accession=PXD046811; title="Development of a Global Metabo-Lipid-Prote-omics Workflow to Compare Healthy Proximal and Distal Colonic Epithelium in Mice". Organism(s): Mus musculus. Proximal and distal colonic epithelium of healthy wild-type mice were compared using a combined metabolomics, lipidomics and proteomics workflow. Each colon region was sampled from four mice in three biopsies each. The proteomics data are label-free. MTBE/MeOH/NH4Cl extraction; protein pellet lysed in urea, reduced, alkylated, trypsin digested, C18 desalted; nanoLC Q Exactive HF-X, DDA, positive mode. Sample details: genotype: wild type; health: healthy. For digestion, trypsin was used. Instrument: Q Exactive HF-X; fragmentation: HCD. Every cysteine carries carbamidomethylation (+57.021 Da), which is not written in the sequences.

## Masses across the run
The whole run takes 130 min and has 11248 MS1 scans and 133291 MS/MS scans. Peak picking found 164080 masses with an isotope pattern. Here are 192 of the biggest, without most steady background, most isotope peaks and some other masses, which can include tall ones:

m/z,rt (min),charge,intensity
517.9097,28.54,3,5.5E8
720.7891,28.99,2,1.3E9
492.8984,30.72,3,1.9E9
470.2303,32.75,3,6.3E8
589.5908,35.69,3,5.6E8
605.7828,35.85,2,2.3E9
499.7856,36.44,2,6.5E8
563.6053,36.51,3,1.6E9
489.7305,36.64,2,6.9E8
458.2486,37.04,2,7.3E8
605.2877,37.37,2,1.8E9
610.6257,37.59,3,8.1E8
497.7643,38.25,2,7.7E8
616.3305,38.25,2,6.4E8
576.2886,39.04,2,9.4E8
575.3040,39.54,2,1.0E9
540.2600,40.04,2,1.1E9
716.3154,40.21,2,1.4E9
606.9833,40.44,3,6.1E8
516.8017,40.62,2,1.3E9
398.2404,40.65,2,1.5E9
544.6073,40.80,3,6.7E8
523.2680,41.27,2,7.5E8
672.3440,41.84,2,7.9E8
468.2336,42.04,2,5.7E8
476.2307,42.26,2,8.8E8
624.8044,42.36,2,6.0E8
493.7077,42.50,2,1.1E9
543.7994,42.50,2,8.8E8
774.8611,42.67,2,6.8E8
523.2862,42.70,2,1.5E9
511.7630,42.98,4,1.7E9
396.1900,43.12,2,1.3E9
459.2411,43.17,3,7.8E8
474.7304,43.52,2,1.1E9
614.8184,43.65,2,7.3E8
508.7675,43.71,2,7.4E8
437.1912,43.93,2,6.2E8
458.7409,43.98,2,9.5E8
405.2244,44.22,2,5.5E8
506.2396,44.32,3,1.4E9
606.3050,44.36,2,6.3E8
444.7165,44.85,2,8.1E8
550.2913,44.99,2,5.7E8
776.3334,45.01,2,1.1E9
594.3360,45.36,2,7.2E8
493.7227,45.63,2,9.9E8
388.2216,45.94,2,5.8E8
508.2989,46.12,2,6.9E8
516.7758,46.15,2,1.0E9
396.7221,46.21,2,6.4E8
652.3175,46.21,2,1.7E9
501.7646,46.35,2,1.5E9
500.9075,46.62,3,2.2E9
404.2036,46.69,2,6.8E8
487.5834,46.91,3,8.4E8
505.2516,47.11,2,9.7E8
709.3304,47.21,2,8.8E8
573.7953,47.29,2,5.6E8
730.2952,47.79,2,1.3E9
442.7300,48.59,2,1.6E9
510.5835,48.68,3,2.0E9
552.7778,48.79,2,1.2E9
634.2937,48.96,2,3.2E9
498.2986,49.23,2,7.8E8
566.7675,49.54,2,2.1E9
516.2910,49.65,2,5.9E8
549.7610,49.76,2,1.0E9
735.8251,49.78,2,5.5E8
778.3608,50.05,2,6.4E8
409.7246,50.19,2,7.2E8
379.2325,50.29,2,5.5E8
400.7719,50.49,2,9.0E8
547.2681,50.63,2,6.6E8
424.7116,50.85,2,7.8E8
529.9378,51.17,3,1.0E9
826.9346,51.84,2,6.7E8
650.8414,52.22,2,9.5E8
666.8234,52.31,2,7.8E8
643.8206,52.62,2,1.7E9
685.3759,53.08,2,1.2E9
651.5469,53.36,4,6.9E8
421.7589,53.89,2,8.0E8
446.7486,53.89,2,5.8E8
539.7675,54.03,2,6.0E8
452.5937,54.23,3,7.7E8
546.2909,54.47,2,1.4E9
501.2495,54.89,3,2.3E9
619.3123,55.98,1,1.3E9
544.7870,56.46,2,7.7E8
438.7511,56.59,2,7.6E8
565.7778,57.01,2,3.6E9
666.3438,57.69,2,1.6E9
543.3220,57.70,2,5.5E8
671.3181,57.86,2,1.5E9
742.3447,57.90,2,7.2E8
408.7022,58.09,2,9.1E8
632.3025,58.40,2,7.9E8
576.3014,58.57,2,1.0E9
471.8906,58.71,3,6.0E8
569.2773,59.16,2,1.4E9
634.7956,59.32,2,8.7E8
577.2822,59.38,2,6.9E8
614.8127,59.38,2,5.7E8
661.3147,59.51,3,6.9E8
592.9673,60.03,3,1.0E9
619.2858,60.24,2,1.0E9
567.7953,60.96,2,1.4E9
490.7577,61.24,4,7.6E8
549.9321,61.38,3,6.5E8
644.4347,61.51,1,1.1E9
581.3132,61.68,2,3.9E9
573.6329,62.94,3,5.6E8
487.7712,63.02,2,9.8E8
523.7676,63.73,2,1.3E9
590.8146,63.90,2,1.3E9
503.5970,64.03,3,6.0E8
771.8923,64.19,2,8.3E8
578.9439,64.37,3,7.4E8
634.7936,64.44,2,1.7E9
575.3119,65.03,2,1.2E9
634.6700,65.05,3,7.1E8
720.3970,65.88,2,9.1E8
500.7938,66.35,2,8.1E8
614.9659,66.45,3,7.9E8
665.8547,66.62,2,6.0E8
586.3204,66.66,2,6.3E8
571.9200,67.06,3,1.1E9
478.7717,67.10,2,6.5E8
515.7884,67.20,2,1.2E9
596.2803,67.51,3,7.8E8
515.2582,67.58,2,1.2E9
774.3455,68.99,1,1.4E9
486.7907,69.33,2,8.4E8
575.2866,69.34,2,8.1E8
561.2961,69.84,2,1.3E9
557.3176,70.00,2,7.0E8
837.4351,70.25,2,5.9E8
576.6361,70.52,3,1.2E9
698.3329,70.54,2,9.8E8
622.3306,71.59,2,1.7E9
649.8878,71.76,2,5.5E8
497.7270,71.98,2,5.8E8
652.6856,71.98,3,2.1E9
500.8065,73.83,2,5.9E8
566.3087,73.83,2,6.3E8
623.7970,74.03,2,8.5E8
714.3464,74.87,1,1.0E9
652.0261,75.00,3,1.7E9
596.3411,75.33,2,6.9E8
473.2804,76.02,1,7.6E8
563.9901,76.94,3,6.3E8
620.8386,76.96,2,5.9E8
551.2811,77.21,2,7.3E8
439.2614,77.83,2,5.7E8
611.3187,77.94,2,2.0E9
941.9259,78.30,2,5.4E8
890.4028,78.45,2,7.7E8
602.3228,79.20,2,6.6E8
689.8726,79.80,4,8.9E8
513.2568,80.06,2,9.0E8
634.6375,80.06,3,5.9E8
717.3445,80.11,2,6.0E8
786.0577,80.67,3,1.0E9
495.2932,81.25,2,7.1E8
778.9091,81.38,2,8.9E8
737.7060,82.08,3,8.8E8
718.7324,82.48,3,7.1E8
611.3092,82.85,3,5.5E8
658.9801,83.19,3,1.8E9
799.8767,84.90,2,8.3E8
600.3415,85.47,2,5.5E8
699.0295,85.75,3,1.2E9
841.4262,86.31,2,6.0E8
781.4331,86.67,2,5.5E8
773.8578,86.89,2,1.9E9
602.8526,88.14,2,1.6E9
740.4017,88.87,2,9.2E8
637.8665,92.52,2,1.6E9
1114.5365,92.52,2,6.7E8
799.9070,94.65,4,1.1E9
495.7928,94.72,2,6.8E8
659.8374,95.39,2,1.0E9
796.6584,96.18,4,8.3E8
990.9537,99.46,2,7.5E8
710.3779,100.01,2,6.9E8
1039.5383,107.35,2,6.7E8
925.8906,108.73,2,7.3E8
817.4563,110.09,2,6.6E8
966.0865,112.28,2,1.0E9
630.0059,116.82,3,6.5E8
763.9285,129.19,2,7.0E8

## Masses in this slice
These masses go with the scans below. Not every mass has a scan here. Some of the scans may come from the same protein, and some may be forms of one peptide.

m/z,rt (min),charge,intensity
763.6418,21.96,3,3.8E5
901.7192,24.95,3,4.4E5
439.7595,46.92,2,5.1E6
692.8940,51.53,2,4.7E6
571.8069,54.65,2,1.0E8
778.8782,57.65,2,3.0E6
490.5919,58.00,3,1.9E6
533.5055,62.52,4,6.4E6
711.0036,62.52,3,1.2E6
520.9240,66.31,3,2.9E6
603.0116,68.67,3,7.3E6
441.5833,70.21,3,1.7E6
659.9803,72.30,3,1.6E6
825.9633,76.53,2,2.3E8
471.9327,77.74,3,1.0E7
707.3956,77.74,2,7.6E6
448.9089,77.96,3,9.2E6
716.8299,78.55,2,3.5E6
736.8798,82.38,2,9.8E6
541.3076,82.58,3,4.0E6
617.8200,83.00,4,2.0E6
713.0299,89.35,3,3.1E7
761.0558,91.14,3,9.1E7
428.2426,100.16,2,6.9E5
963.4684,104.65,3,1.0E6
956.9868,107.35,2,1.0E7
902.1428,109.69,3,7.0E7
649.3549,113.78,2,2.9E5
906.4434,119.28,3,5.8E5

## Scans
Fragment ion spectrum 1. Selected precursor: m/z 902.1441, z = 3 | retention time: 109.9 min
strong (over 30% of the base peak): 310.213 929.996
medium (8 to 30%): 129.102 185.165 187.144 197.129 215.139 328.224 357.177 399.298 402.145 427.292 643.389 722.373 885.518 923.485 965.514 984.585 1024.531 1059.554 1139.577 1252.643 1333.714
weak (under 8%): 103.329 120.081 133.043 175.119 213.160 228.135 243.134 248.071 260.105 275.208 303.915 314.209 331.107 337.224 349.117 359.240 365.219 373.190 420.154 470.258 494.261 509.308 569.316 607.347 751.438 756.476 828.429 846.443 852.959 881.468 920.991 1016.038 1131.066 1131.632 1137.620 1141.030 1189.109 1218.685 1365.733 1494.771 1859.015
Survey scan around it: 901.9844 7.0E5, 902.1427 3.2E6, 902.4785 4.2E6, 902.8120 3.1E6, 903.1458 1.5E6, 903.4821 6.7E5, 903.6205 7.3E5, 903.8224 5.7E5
Ion assignments:
120.081 immonium F
129.102 y(1)-H2O
133.043 immonium C(cam)
185.165 int(LV-CO)
187.144 a(2)
197.129 b(2)-H2O
213.160 int(LV)
215.139 b(2)
243.134 int(LE)
248.071 int(CS)
260.105 int(VC)
275.208 y(2)
310.213 b(3)-H2O
314.209 int(TLV)
328.224 b(3)
331.107 int(CST-H2O)
349.117 int(CST)
357.177 int(STAP)
365.219 int(PGPL)
373.190 int(LVC)
399.298 a(4)
420.154 int(CSTA)
427.292 b(4)
494.261 int(PGPLE)
509.308 y(4)
569.316 y(10)^2
607.347 int(PGPLEL)
751.438 y(6)
828.429 b(8)-H2O
846.443 b(8)
852.959 y(15)^2
881.468 y(16)^2
920.991 y(17)-H2O^2
923.485 y(8)
929.996 y(17)^2
965.514 y(18)^2
1016.038 y(19)^2
1024.531 y(9)
1059.554 y(20)^2
1131.066 y(21)-NH3^2
1137.620 y(10)
1139.577 y(21)^2
1189.109 y(22)^2
1252.643 y(11)
1365.733 y(12)
1494.771 y(13)
Hits:
1. LTLVCSTAPGPLELDLTGDLESFKK, very strong, 99%
From: Rho GDP-dissociation inhibitor 1 (Arhgdia, Q99PT1)

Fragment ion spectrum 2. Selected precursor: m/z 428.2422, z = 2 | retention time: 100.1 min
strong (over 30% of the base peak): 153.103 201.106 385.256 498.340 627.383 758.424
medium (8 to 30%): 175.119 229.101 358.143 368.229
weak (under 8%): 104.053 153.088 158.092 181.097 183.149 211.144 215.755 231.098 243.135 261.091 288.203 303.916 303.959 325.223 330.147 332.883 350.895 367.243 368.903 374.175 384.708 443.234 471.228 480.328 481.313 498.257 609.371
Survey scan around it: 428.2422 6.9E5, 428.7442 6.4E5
Ion assignments:
104.053 immonium M
158.092 y(1)-NH3
175.119 y(1)
261.091 b(2)
288.203 y(2)
330.147 a(3)
358.143 b(3)
367.243 y(3)-H2O
368.229 y(3)-NH3
385.256 y(3)
443.234 a(4)
471.228 b(4)
480.328 y(4)-H2O
481.313 y(4)-NH3
498.340 y(4)
Hits:
1. (+42.01)-MSPLPLR, very strong, 99%
From: Histone deacetylase complex subunit SAP25 (Sap25, Q1EHW4)

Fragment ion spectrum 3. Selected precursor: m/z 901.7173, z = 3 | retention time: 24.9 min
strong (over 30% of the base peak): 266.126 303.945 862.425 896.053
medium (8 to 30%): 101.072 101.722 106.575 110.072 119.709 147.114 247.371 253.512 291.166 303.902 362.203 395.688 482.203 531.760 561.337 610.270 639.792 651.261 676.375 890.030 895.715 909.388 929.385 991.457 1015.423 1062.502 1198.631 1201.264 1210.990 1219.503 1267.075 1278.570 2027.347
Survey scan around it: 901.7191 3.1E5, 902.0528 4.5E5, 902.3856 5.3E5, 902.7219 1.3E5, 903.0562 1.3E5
Ion assignments:
101.072 immonium Q
110.072 immonium H
147.114 y(1)
266.126 b(2)
291.166 y(3)
362.203 y(4)
482.203 b(4)
531.760 y(11)^2
561.337 y(6)
610.270 b(5)
639.792 y(13)^2
676.375 y(7)
862.425 y(9)
895.715 precursor-H2O^3
896.053 precursor-NH3^3
909.388 b(8)
991.457 y(10)
1062.502 y(11)
1210.990 y(24)-NH3^2
1219.503 y(24)^2
1278.570 y(13)
Hits:
1. HQSEQGNQGQESDSEAEGEDKAAGSK, very strong, 99%
From: SPARC-like protein 1 (Sparcl1, P70663)

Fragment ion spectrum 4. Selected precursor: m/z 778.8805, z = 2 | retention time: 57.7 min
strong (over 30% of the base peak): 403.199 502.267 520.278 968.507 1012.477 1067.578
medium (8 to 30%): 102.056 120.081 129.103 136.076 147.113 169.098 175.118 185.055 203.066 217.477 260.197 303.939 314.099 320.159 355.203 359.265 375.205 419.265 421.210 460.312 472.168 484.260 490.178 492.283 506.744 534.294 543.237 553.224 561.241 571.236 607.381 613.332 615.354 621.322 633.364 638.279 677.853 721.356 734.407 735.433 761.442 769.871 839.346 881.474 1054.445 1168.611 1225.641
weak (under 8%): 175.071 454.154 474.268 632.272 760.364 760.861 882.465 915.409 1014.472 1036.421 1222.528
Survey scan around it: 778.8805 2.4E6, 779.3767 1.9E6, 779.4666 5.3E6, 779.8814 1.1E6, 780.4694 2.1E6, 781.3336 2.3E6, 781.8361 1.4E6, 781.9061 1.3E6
Ion assignments:
102.056 immonium E
120.081 immonium F
129.103 y(1)-H2O
147.113 y(1)
175.071 a(2)
185.055 b(2)-H2O
203.066 b(2)
314.099 b(3)-H2O
419.265 y(4)
472.168 b(5)-H2O
490.178 b(5)
534.294 y(5)
571.236 b(6)-H2O
613.332 y(12)^2
621.322 y(6)
677.853 y(13)^2
721.356 y(14)^2
734.407 y(7)
769.871 precursor-H2O^2
881.474 y(8)
968.507 y(9)
1067.578 y(10)
1168.611 y(11)
1225.641 y(12)
Hits:
1. DSEGTVSFLSDSGKK, very strong, 99%
From: cGMP-specific 3',5'-cyclic phosphodiesterase (Pde5a, Q8CG03)

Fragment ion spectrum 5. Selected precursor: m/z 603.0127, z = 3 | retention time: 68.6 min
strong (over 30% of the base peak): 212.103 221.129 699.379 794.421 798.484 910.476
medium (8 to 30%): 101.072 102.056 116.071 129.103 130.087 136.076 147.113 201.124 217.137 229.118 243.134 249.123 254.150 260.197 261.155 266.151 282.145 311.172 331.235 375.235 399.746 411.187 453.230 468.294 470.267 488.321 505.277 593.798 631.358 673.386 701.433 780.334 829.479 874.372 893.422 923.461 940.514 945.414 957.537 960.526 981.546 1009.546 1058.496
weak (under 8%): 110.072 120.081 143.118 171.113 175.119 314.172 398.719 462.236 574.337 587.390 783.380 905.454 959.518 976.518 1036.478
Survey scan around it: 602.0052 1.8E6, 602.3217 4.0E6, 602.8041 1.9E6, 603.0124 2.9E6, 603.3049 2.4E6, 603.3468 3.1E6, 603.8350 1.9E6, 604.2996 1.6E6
Ion assignments:
120.081 b(2)-NH3^2
175.119 y(1)
311.172 int(PNV)
375.235 y(3)
398.719 b(8)^2
399.746 y(7)^2
488.321 y(4)
505.277 b(10)^2
587.390 y(5)
699.379 b(7)
701.433 y(6)
798.484 y(7)
910.476 b(9)
981.546 a(10)
1009.546 b(10)
Hits:
1. RVAVSADPNVPNVIVTR, very strong, 99%
From: Rho GDP-dissociation inhibitor 1 (Arhgdia, Q99PT1)

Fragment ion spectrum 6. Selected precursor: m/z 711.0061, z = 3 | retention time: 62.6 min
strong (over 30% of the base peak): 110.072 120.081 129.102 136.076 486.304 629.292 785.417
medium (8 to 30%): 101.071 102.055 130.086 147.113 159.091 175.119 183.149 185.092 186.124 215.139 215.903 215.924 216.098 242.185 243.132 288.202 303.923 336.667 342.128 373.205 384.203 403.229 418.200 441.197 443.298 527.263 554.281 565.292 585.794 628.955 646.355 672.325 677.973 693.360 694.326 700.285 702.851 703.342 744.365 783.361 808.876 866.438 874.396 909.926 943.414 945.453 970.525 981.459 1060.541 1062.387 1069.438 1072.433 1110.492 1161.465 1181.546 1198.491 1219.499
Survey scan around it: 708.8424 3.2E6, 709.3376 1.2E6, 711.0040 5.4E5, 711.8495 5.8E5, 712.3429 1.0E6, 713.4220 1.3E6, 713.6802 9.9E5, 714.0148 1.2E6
Ion assignments:
102.055 immonium E
110.072 immonium H
120.081 immonium F
175.119 y(1)
186.124 y(3)-H2O^2
384.203 b(3)
486.304 y(4)
628.955 y(16)^3
629.292 y(16)^3+i
744.365 y(13)^2
785.417 y(7)
808.876 y(14)^2
874.396 y(15)^2
970.525 y(9)
1062.387 b(8)
1161.465 b(9)
Hits:
1. VFHMECEEVGKPSDPLTR, strong, 90%
From: cGMP-specific 3',5'-cyclic phosphodiesterase (Pde5a, Q8CG03)

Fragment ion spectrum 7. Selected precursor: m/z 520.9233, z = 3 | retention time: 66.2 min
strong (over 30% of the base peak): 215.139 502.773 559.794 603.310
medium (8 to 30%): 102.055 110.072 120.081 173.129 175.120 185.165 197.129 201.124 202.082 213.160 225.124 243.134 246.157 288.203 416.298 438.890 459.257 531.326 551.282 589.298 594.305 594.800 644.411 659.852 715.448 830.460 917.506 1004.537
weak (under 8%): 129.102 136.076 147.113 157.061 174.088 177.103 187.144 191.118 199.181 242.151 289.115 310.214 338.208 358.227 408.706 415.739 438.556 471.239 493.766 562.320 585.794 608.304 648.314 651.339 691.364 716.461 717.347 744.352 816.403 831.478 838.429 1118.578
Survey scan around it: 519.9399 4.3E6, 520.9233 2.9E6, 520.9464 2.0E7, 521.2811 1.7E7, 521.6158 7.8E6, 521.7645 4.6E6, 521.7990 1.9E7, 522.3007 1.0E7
Ion assignments:
102.055 immonium E
175.120 y(1)
408.706 y(7)^2
648.314 y(5)
816.403 y(7)
Hits:
1. KELNMEPADLMNR, strong, 90%
From: cGMP-specific 3',5'-cyclic phosphodiesterase (Pde5a, Q8CG03)

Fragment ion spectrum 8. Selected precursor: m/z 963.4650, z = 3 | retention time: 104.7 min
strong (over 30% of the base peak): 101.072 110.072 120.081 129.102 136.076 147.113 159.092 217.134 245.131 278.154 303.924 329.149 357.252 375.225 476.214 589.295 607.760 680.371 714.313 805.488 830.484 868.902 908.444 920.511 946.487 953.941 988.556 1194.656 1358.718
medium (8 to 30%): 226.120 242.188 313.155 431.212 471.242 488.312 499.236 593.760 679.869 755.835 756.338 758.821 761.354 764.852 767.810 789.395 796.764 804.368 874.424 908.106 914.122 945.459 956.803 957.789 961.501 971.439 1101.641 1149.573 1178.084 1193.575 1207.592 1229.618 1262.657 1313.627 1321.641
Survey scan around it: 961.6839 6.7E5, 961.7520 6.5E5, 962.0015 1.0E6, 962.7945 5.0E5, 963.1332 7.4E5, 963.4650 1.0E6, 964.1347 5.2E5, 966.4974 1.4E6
Ion assignments:
110.072 immonium H
120.081 immonium F
129.102 y(1)-H2O
147.113 y(1)
159.092 immonium W
217.134 a(2)
242.188 y(2)-H2O
245.131 b(2)
313.155 int(NTP)
357.252 y(3)
431.212 b(3)
499.236 int(PWTN)
607.760 b(10)^2
679.869 y(12)^2
680.371 y(12)^2+i
714.313 b(12)^2
755.835 b(13)-H2O^2
756.338 b(13)-NH3^2
764.852 b(13)^2
804.368 b(14)-H2O^2
956.803 precursor-H2O^3
988.556 y(9)
1101.641 y(10)
1178.084 y(21)^2
1321.641 y(23)^2
1358.718 y(12)
Hits:
1. FPWTNENMGHVNTPCIGSLLCTPIK via the M+2 peak, strong, 90%
From: cGMP-specific 3',5'-cyclic phosphodiesterase (Pde5a, Q8CG03)

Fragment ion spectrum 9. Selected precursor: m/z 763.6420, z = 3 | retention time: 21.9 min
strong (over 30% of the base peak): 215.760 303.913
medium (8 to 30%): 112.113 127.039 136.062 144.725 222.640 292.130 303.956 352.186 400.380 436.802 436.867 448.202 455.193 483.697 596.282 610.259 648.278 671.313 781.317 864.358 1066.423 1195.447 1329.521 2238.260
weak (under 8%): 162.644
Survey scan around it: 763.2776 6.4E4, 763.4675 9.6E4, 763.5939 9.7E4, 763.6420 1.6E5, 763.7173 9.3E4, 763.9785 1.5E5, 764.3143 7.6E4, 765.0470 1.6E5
Against scan 3, the neutral mass is about 414.23 Da lighter. Recurring here: that scan's b(5). Moved by the same mass: that scan's y(9) to 448.202 (y(4) here), y(11) to 648.278 (y(6) here), y(13) to 864.358 (y(8) here).
Ion assignments:
448.202 y(4)
455.193 b(8)^2
483.697 b(9)^2
610.259 b(5)
648.278 y(6)
781.317 b(7)
864.358 y(8)
1066.423 y(10)
1195.447 y(11)
Hits:
1. HQSEQGNQGQESDSEAEGEDK, strong, 90%
From: SPARC-like protein 1 (Sparcl1, P70663)

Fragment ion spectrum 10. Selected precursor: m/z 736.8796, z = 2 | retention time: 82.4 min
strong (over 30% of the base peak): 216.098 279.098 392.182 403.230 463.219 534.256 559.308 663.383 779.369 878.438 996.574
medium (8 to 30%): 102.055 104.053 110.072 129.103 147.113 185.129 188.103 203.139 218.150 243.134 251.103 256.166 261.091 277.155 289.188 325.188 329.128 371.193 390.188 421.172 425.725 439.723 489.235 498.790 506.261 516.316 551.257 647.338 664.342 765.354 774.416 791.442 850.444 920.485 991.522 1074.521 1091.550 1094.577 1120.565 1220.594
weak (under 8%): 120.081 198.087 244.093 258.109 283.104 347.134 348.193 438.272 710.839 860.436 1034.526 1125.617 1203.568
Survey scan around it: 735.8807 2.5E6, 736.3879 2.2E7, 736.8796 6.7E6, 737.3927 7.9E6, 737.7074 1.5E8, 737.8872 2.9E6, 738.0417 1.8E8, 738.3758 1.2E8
Ion assignments:
102.055 immonium E
104.053 immonium M
129.103 y(1)-H2O
147.113 y(1)
188.103 a(2)
198.087 b(2)-H2O
216.098 b(2)
329.128 b(3)-H2O
498.790 y(9)^2
559.308 y(5)
996.574 y(9)
1125.617 y(10)
Hits:
1. NTMEPLNIPDVTK via the M+1 peak, strong, 85%
From: cGMP-specific 3',5'-cyclic phosphodiesterase (Pde5a, Q8CG03)

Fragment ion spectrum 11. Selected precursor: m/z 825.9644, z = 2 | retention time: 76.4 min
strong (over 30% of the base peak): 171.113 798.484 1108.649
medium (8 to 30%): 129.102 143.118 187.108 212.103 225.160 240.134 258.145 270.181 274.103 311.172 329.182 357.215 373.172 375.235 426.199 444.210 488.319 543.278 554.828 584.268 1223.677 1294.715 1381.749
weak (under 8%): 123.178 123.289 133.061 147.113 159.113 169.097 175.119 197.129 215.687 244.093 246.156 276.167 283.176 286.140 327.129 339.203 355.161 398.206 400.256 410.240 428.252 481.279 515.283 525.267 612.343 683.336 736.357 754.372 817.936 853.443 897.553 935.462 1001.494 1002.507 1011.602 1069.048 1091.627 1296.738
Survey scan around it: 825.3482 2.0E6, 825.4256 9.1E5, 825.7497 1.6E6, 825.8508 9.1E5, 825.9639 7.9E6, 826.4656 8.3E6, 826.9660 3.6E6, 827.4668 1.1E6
Compared with scan 5, the neutral mass is about 156.10 Da lighter. Shared peaks include scan 5's y(1), y(3), y(4) and y(7). Shifted by that mass: that scan's b(7) to 543.278 (b(6) here), b(9) to 754.372 (b(8) here), b(10) to 853.443 (b(9) here).
Ion assignments:
143.118 a(2)
159.113 int(VS-CO)
169.097 int(VS-H2O)
171.113 b(2)
175.119 y(1)
187.108 int(VS)
197.129 int(VP)
212.103 int(PN)
240.134 int(AVS-H2O)
258.145 int(AVS)
270.181 b(3)
274.103 int(SAD)
276.167 y(2)
311.172 int(PNV)
327.129 int(DPN)
329.182 int(AVSA)
339.203 b(4)-H2O
357.215 b(4)
373.172 int(VSAD)
375.235 y(3)
400.256 a(5)
410.240 b(5)-H2O
426.199 int(DPNV)
428.252 b(5)
488.319 y(4)
515.283 a(6)
525.267 b(6)-H2O
543.278 b(6)
554.828 y(10)^2
612.343 y(11)^2
736.357 b(8)-H2O
754.372 b(8)
798.484 y(7)
853.443 b(9)
897.553 y(8)
1011.602 y(9)
1091.627 y(10)-NH3
1108.649 y(10)
1223.677 y(11)
1294.715 y(12)
1381.749 y(13)
Hits:
1. VAVSADPNVPNVIVTR, very strong, 99%
From: Rho GDP-dissociation inhibitor 1 (Arhgdia, Q99PT1)

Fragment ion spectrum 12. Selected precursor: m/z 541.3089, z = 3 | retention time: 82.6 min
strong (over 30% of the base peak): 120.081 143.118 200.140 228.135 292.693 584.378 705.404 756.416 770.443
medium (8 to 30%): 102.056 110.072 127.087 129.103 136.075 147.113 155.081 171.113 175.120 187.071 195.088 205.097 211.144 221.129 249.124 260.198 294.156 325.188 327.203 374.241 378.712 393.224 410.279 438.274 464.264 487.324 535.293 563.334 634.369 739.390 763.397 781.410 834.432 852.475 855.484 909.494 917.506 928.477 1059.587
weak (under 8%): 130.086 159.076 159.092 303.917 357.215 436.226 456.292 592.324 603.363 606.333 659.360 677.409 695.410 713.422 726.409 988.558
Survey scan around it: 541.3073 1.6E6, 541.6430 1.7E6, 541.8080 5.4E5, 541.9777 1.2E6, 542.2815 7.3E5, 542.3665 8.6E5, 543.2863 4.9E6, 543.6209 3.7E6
Ion assignments:
102.056 immonium E
110.072 immonium H
120.081 immonium F
129.103 y(1)-H2O
130.086 y(1)-NH3
143.118 a(2)
147.113 y(1)
159.076 int(GE-CO)
171.113 b(2)
187.071 int(GE)
195.088 int(GH)
200.140 int(LN-CO)
205.097 int(FG)
211.144 int(PL)
228.135 int(LN)
260.198 y(2)
292.693 y(5)^2
294.156 int(VGH)
325.188 int(PLN)
327.203 b(4)
357.215 y(6)^2
374.241 y(3)
393.224 int(VGHV)
438.274 int(PLNI)
464.264 b(5)
487.324 y(4)
563.334 b(6)
584.378 y(5)
634.369 b(7)
677.409 a(8)
695.410 y(6)-H2O
705.404 b(8)
713.422 y(6)
726.409 y(14)^2
770.443 y(7)
852.475 b(9)
909.494 b(10)
917.506 y(8)
988.558 y(9)
1059.587 y(10)
Hits:
1. GIVGHVAAFGEPLNIK, very strong, 99%
From: cGMP-specific 3',5'-cyclic phosphodiesterase (Pde5a, Q8CG03)

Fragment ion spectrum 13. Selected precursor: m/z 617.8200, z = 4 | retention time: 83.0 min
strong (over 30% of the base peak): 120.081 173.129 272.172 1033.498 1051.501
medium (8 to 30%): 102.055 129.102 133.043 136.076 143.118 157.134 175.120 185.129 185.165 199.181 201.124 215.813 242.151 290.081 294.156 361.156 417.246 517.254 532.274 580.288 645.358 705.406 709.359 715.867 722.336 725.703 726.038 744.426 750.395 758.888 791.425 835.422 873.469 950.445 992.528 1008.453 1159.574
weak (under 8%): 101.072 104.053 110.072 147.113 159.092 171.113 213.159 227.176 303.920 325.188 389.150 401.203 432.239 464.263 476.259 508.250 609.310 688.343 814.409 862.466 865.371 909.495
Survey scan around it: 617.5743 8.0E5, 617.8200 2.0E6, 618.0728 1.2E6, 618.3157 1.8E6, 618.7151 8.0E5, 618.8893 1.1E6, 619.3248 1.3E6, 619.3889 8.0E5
Against scan 12, the neutral mass is about 846.35 Da heavier. The peaks in common include scan 12's b(2), b(5), b(8) and b(10). Shifted by that mass, divided by the ion's charge: scan 12's y(5)^2 to 715.867 (y(12)^2 here).
Ion assignments:
102.055 immonium E
110.072 immonium H
120.081 immonium F
136.076 immonium Y
143.118 a(2)
171.113 b(2)
175.120 y(1)
242.151 int(VAA)
272.172 y(2)
294.156 int(VGH)
325.188 int(PLN)
464.263 b(5)
705.406 b(8)
715.867 y(12)^2
865.371 y(7)
909.495 b(10)
Hits:
1. GIVGHVAAFGEPLNIKDAYEDPR, strong, 90%
From: cGMP-specific 3',5'-cyclic phosphodiesterase (Pde5a, Q8CG03)
Apparently also in the isolation window: SICEVLDLER [z=2] - b(2) 201.124, b(3) 361.156, y(3) 417.246, y(4) 532.274, y(5) 645.358, y(6) 744.426, y(7) 873.469, y(8) 1033.498

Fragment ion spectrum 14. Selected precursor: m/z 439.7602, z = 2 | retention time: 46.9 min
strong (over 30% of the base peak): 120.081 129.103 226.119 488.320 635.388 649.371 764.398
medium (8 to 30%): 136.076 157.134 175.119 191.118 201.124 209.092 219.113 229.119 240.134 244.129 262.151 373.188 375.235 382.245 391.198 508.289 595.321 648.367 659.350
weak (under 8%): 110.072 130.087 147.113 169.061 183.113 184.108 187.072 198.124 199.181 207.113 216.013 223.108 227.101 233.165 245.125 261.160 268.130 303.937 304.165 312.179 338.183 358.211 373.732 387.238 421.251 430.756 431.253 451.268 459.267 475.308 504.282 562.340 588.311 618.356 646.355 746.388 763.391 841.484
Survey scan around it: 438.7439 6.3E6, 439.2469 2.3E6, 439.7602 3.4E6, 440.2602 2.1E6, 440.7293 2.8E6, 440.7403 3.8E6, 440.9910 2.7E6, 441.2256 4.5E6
Ion assignments:
120.081 immonium F
175.119 y(1)
183.113 int(IS-H2O)
201.124 int(IS)
226.119 b(2)-H2O
227.101 b(2)-NH3
233.165 int(FL-CO)
244.129 b(2)
245.125 y(2)-NH3
261.160 int(FL)
262.151 y(2)
358.211 y(3)-NH3
373.188 b(3)-H2O
373.732 y(6)-NH3^2
375.235 y(3)
382.245 y(6)^2
391.198 b(3)
430.756 precursor-H2O^2
488.320 y(4)
504.282 b(4)
618.356 y(5)-NH3
635.388 y(5)
Hits:
1. DKFLISR, moderate, 70%
2. DKFIISR, very weak, 30%
I/L variants: identical fragment masses.
From: cGMP-specific 3',5'-cyclic phosphodiesterase (Pde5a, Q8CG03) (or a close relative)

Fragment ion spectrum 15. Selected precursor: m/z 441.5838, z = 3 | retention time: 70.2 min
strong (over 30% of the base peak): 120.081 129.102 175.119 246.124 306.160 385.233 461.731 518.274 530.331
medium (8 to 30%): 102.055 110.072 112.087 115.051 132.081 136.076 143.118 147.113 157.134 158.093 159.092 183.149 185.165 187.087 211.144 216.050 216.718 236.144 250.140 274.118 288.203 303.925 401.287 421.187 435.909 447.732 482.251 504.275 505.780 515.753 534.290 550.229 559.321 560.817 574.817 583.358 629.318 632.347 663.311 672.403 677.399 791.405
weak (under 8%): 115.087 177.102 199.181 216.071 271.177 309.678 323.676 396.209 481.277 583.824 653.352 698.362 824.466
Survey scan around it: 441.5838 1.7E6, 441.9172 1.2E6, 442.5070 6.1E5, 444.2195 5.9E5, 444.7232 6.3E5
Ion assignments:
102.055 immonium E
112.087 immonium R-NH3
120.081 immonium F
158.093 y(1)-NH3
175.119 y(1)
250.140 b(4)^2
271.177 y(2)-NH3
288.203 y(2)
323.676 b(5)^2
401.287 y(3)
435.909 precursor-NH3^3
461.731 b(7)^2
482.251 b(4)-NH3
518.274 b(8)^2
530.331 y(4)
574.817 b(9)^2
583.824 y(9)^2
629.318 b(5)-NH3
677.399 y(5)
824.466 y(6)
Hits:
1. RRGEFFELIR, very strong, 99%
From: cGMP-specific 3',5'-cyclic phosphodiesterase (Pde5a, Q8CG03)
Apparently also in the isolation window: SWEQKLEDMR [z=3] - b(2) 274.118, y(2) 306.160, y(3) 421.187, y(4) 550.229, y(5) 663.311, y(6) 791.405

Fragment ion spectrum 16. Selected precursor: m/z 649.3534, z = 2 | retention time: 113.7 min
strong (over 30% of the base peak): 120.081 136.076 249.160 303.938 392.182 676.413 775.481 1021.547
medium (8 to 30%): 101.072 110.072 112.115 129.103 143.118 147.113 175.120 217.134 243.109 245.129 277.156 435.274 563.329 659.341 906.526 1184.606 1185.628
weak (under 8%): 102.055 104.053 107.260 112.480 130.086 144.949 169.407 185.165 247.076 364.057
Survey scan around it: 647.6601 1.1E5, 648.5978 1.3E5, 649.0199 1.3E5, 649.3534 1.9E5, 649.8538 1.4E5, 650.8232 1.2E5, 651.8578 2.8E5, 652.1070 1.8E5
Ion assignments:
101.072 immonium Q
104.053 immonium M
120.081 immonium F
136.076 immonium Y
175.120 y(1)
247.076 int(DM)
249.160 a(2)
277.156 b(2)
392.182 b(3)
435.274 y(3)
563.329 y(4)
676.413 y(5)
775.481 y(6)
906.526 y(7)
1021.547 y(8)
1184.606 y(9)
Hits:
1. LYDMVLQFLR, very strong, 99%
From: Negative elongation factor B (Nelfb, Q8C4Y3)

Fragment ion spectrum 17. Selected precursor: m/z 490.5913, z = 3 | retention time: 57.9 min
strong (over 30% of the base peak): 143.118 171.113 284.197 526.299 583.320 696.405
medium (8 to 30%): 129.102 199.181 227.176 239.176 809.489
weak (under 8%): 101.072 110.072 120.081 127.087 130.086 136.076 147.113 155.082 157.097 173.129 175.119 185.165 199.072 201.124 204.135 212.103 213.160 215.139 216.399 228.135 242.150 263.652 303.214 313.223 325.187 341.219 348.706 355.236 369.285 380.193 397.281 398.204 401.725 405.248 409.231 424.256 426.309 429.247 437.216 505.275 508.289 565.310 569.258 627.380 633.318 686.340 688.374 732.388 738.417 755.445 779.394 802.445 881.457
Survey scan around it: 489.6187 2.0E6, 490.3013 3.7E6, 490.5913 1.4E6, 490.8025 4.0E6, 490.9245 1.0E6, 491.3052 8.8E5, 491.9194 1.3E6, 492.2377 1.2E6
Ion assignments:
175.119 y(1)
303.214 y(2)
401.725 y(7)^2
505.275 y(4)
569.258 b(5)
802.445 y(7)
Hits:
1. EDPNLVPSISN(+0.98)KR, very weak, 25%
From: Cytochrome c oxidase subunit 5B, mitochondrial (Cox5b, P19536), if the peptide is right

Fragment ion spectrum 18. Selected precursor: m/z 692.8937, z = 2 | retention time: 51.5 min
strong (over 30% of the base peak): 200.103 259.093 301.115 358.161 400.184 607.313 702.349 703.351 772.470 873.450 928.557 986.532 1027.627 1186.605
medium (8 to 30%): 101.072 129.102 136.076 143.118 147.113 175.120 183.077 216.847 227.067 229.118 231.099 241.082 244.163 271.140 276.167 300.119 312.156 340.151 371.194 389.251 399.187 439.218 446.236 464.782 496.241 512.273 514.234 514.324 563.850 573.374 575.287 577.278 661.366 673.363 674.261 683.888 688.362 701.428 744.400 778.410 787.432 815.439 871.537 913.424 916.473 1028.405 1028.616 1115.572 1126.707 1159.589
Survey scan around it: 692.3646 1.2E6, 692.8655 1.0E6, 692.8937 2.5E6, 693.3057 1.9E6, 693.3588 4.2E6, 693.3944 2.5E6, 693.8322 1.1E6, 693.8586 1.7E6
Ion assignments:
101.072 immonium Q
129.102 y(1)-H2O
147.113 y(1)
231.099 a(2)
241.082 b(2)-H2O
259.093 b(2)
340.151 b(3)-H2O
358.161 b(3)
389.251 y(3)
439.218 b(4)-H2O
464.782 y(9)^2
496.241 b(5)-H2O
563.850 y(11)^2
573.374 y(5)
683.888 precursor-H2O^2
701.428 y(6)
772.470 y(7)
871.537 y(8)
928.557 y(9)
1027.627 y(10)
Hits:
1. EEVVGVAQAINKK, very strong, 99%
From: cGMP-specific 3',5'-cyclic phosphodiesterase (Pde5a, Q8CG03)
Apparently also in the isolation window: AQAELEAQELQR [z=2] - y(1) 175.120, b(2) 200.103, b(3) 271.140, b(4) 400.184, y(5) 673.363, y(6) 744.400, y(8) 986.532, y(9) 1115.572, y(10) 1186.605

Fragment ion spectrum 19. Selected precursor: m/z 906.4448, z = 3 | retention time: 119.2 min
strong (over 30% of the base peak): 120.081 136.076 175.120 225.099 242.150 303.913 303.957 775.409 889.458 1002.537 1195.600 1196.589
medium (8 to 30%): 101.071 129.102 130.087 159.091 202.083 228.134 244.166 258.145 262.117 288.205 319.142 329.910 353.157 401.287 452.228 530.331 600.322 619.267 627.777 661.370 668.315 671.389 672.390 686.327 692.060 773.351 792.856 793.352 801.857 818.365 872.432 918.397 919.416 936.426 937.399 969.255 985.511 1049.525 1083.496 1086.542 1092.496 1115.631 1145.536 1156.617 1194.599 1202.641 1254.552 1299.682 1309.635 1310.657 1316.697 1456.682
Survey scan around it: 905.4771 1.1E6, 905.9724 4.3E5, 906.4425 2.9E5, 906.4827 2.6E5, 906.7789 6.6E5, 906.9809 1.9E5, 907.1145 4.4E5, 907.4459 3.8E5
Ion assignments:
101.071 immonium Q
120.081 immonium F
136.076 immonium Y
175.120 y(1)
202.083 int(NS)
225.099 b(2)
228.134 int(QV)
262.117 int(FN)
288.205 y(2)
319.142 int(FNG)
353.157 b(3)
401.287 y(3)
452.228 b(4)
530.331 y(4)
619.267 b(11)-NH3^2
627.777 b(11)^2
661.370 y(5)
668.315 b(6)-H2O
686.327 b(6)
773.351 b(7)
775.409 y(6)
792.856 b(14)-H2O^2
793.352 b(14)-NH3^2
801.857 b(14)^2
872.432 y(7)-NH3
889.458 y(7)
918.397 b(8)-H2O
936.426 b(8)
985.511 y(8)-NH3
1002.537 y(8)
1083.496 b(9)
1115.631 y(9)
1202.641 y(10)
1254.552 b(11)
1299.682 y(11)-NH3
1316.697 y(11)
Hits:
1. SHQVSFSYFNGFNSLLNNMELIR, very strong, 99%
From: Electrogenic aspartate/glutamate antiporter SLC25A13, mitochondrial (Slc25a13, Q9QXX4)

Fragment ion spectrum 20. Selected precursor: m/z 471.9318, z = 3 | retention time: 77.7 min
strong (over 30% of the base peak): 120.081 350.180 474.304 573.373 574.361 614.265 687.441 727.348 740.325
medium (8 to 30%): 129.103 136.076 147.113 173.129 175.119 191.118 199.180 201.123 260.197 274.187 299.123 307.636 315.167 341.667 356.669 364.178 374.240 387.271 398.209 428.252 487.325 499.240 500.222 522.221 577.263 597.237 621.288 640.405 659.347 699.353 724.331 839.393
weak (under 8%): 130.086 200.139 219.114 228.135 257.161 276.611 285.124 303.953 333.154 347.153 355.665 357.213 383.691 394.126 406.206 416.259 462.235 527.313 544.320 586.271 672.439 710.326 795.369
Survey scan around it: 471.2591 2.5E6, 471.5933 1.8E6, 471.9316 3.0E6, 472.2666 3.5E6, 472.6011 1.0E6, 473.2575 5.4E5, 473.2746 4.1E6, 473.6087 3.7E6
Ion assignments:
129.103 y(1)-H2O
130.086 y(1)-NH3
147.113 y(1)
260.197 y(2)
299.123 b(5)-NH3^2
307.636 b(5)^2
315.167 int(SLN)
355.665 b(6)-NH3^2
357.213 y(3)-NH3
364.178 b(6)^2
374.240 y(3)
428.252 int(NLLS)
487.325 y(4)
499.240 int(NRNN)
500.222 b(4)
574.361 y(5)
586.271 a(5)
597.237 b(5)-NH3
614.265 b(5)
687.441 y(6)
699.353 a(6)
710.326 b(6)-NH3
727.348 b(6)
Hits:
1. DNRNNLLSLNLK, very strong, 99%
From: Prolactin-induced protein (Sval1, Q9D2X6)

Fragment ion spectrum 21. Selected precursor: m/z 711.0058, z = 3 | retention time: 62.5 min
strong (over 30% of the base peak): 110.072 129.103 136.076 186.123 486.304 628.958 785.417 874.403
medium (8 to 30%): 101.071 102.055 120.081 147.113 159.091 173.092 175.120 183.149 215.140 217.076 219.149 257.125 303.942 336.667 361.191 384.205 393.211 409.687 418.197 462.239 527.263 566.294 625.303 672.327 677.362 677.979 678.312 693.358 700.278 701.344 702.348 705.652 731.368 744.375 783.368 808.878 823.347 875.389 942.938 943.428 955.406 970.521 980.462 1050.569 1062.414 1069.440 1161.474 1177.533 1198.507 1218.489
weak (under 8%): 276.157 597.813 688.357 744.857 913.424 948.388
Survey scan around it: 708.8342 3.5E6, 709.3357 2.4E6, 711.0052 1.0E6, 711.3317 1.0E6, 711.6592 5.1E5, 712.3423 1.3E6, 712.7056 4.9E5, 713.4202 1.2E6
The same precursor as scan 6 and at about the same time. Shared peaks include that scan's y(1), y(4), y(7), y(9), y(13)^2, y(14)^2, y(15)^2 and y(16)^3.
Ion assignments:
102.055 immonium E
110.072 immonium H
120.081 immonium F
175.120 y(1)
186.123 y(3)-H2O^2
215.140 int(LT)
219.149 a(2)
384.205 b(3)
393.211 y(7)^2
486.304 y(4)
628.958 y(16)^3
677.979 y(17)^3
678.312 y(17)^3+i
688.357 y(6)
744.375 y(13)^2
785.417 y(7)
808.878 y(14)^2
823.347 b(14)^2
874.403 y(15)^2
942.938 y(16)^2
970.521 y(9)
1062.414 b(8)
1161.474 b(9)
1218.489 b(10)
Hits:
1. VFHMECEEVGKPSDPLTR, very strong, 99%
From: cGMP-specific 3',5'-cyclic phosphodiesterase (Pde5a, Q8CG03)

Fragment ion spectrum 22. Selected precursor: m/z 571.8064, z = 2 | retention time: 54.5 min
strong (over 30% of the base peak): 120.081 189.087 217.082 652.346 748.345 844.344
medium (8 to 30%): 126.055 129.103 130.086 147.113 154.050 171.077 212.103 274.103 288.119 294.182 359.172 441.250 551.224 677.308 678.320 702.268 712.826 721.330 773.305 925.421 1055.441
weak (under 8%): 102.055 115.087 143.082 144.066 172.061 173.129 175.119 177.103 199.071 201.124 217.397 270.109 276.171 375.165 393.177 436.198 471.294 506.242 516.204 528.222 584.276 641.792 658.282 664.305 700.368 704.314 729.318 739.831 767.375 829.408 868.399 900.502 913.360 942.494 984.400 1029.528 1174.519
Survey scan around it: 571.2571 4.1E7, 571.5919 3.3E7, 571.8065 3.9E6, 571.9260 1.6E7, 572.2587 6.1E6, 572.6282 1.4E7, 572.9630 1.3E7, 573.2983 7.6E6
Ion assignments:
102.055 immonium E
129.103 y(1)-H2O
130.086 y(1)-NH3
147.113 y(1)
173.129 a(2)
201.124 b(2)
471.294 y(4)
700.368 y(6)
829.408 y(7)
942.494 y(8)
1029.528 y(9)
Hits:
1. ISIEDNPNIK, strong, 90%
From: Prolactin-induced protein (Sval1, Q9D2X6)

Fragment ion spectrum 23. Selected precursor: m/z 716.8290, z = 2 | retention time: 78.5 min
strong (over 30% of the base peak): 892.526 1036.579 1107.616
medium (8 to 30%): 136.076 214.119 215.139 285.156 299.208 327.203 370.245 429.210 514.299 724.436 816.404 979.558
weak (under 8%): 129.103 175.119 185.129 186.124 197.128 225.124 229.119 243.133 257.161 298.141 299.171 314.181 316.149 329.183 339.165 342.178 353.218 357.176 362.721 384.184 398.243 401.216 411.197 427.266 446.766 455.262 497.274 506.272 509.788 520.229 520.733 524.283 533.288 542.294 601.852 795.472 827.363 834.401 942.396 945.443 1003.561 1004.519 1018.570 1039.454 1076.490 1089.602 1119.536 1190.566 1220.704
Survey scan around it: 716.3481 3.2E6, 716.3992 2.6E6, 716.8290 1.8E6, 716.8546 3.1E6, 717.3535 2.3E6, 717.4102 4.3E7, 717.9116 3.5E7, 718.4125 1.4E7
Ion assignments:
175.119 y(1)
215.139 a(2)
225.124 b(2)-H2O
243.133 b(2)
329.183 a(3)
339.165 b(3)-H2O
357.176 b(3)
533.288 y(4)
816.404 y(7)
945.443 y(8)
1076.490 y(9)
Hits:
1. ELNMEPADLMNR, strong, 90%
From: cGMP-specific 3',5'-cyclic phosphodiesterase (Pde5a, Q8CG03)
Apparently also in the isolation window: GGVIAGSPAPPELIR [z=2] - b(3) 214.119, b(4) 327.203, b(5) 398.243, b(6) 455.262, b(7) 542.294, y(6) 724.436, y(7) 795.472, y(8) 892.526, y(9) 979.558, y(10) 1036.579, y(11) 1107.616, y(12) 1220.704

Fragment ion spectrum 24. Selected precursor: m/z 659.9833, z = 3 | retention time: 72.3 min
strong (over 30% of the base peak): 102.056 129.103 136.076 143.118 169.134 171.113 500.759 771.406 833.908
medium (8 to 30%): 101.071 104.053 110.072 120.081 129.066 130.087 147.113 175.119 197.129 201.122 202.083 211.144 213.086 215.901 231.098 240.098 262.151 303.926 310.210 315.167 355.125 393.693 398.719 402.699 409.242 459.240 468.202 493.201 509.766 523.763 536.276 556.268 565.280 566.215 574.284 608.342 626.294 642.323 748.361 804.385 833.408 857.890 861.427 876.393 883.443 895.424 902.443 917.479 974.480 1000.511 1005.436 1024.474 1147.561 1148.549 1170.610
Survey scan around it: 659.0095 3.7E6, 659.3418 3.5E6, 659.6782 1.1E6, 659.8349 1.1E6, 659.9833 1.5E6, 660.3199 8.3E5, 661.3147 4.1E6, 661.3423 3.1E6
Ion assignments:
101.071 immonium Q
102.056 a(1)
104.053 immonium M
129.103 y(1)-H2O
130.087 y(1)-NH3
136.076 immonium Y
147.113 y(1)
240.098 b(2)-H2O
355.125 b(3)-H2O
409.242 y(3)
574.284 y(14)^3
608.342 y(5)
771.406 y(6)
895.424 b(8)-H2O
902.443 y(7)
Hits:
1. EQDANKINYMYAQYVK, strong, 90%
From: cGMP-specific 3',5'-cyclic phosphodiesterase (Pde5a, Q8CG03)

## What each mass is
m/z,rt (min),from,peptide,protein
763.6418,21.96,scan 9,HQSEQGNQGQESDSEAEGEDK,Sparcl1
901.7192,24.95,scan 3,HQSEQGNQGQESDSEAEGEDKAAGSK,Sparcl1
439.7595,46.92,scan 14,DKFLISR (I or L uncertain),Pde5a (or a close relative)
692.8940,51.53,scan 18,EEVVGVAQAINKK,Pde5a
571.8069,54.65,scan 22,ISIEDNPNIK,Sval1
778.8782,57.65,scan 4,DSEGTVSFLSDSGKK,Pde5a
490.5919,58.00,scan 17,EDPNLVPSISN(+0.98)KR (only a guess),"Cox5b, if the peptide is right"
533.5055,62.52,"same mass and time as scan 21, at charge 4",VFHMECEEVGKPSDPLTR,Pde5a
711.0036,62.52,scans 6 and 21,VFHMECEEVGKPSDPLTR,Pde5a
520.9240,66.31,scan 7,KELNMEPADLMNR,Pde5a
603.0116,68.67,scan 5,RVAVSADPNVPNVIVTR,Arhgdia
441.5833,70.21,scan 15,RRGEFFELIR,Pde5a
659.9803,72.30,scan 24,EQDANKINYMYAQYVK,Pde5a
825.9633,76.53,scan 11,VAVSADPNVPNVIVTR,Arhgdia
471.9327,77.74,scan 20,DNRNNLLSLNLK,Sval1
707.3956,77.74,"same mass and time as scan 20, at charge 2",DNRNNLLSLNLK,Sval1
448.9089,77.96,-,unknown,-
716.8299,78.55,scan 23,ELNMEPADLMNR,Pde5a
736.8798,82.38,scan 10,NTMEPLNIPDVTK via the M+1 peak,Pde5a
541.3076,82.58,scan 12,GIVGHVAAFGEPLNIK,Pde5a
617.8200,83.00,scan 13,GIVGHVAAFGEPLNIKDAYEDPR,Pde5a
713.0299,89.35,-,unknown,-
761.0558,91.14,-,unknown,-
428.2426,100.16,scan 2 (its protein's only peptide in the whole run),(+42.01)-MSPLPLR,Sap25 (rests on one peptide)
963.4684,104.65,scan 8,FPWTNENMGHVNTPCIGSLLCTPIK via the M+2 peak,Pde5a
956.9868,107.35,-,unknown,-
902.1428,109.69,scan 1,LTLVCSTAPGPLELDLTGDLESFKK,Arhgdia
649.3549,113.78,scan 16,LYDMVLQFLR,Nelfb
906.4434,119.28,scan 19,SHQVSFSYFNGFNSLLNNMELIR,Slc25a13

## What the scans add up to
- Scans 1, 5 and 11: 3 peptides of Rho GDP-dissociation inhibitor 1 (Arhgdia, Q99PT1). These scans cover residues 58-99 of its 204 residues.
- Scans 3 and 9: 2 peptides of SPARC-like protein 1 (Sparcl1, P70663). These scans cover residues 259-284 of its 650 residues.
- Scans 4, 6, 7, 8, 10, 12, 13, 14, 15, 18, 21, 23 and 24: 12 peptides of cGMP-specific 3',5'-cyclic phosphodiesterase (Pde5a, Q8CG03). These scans cover residues 107-121, 187-193, 218-240, 266-278, 373-419, 423-447, 721-730 and 785-797 of its 865 residues. 1 of the peptides could also come from a close relative.
- Scans 20 and 22: 2 peptides of Prolactin-induced protein (Sval1, Q9D2X6). These scans cover residues 30-41 and 69-78 of its 151 residues.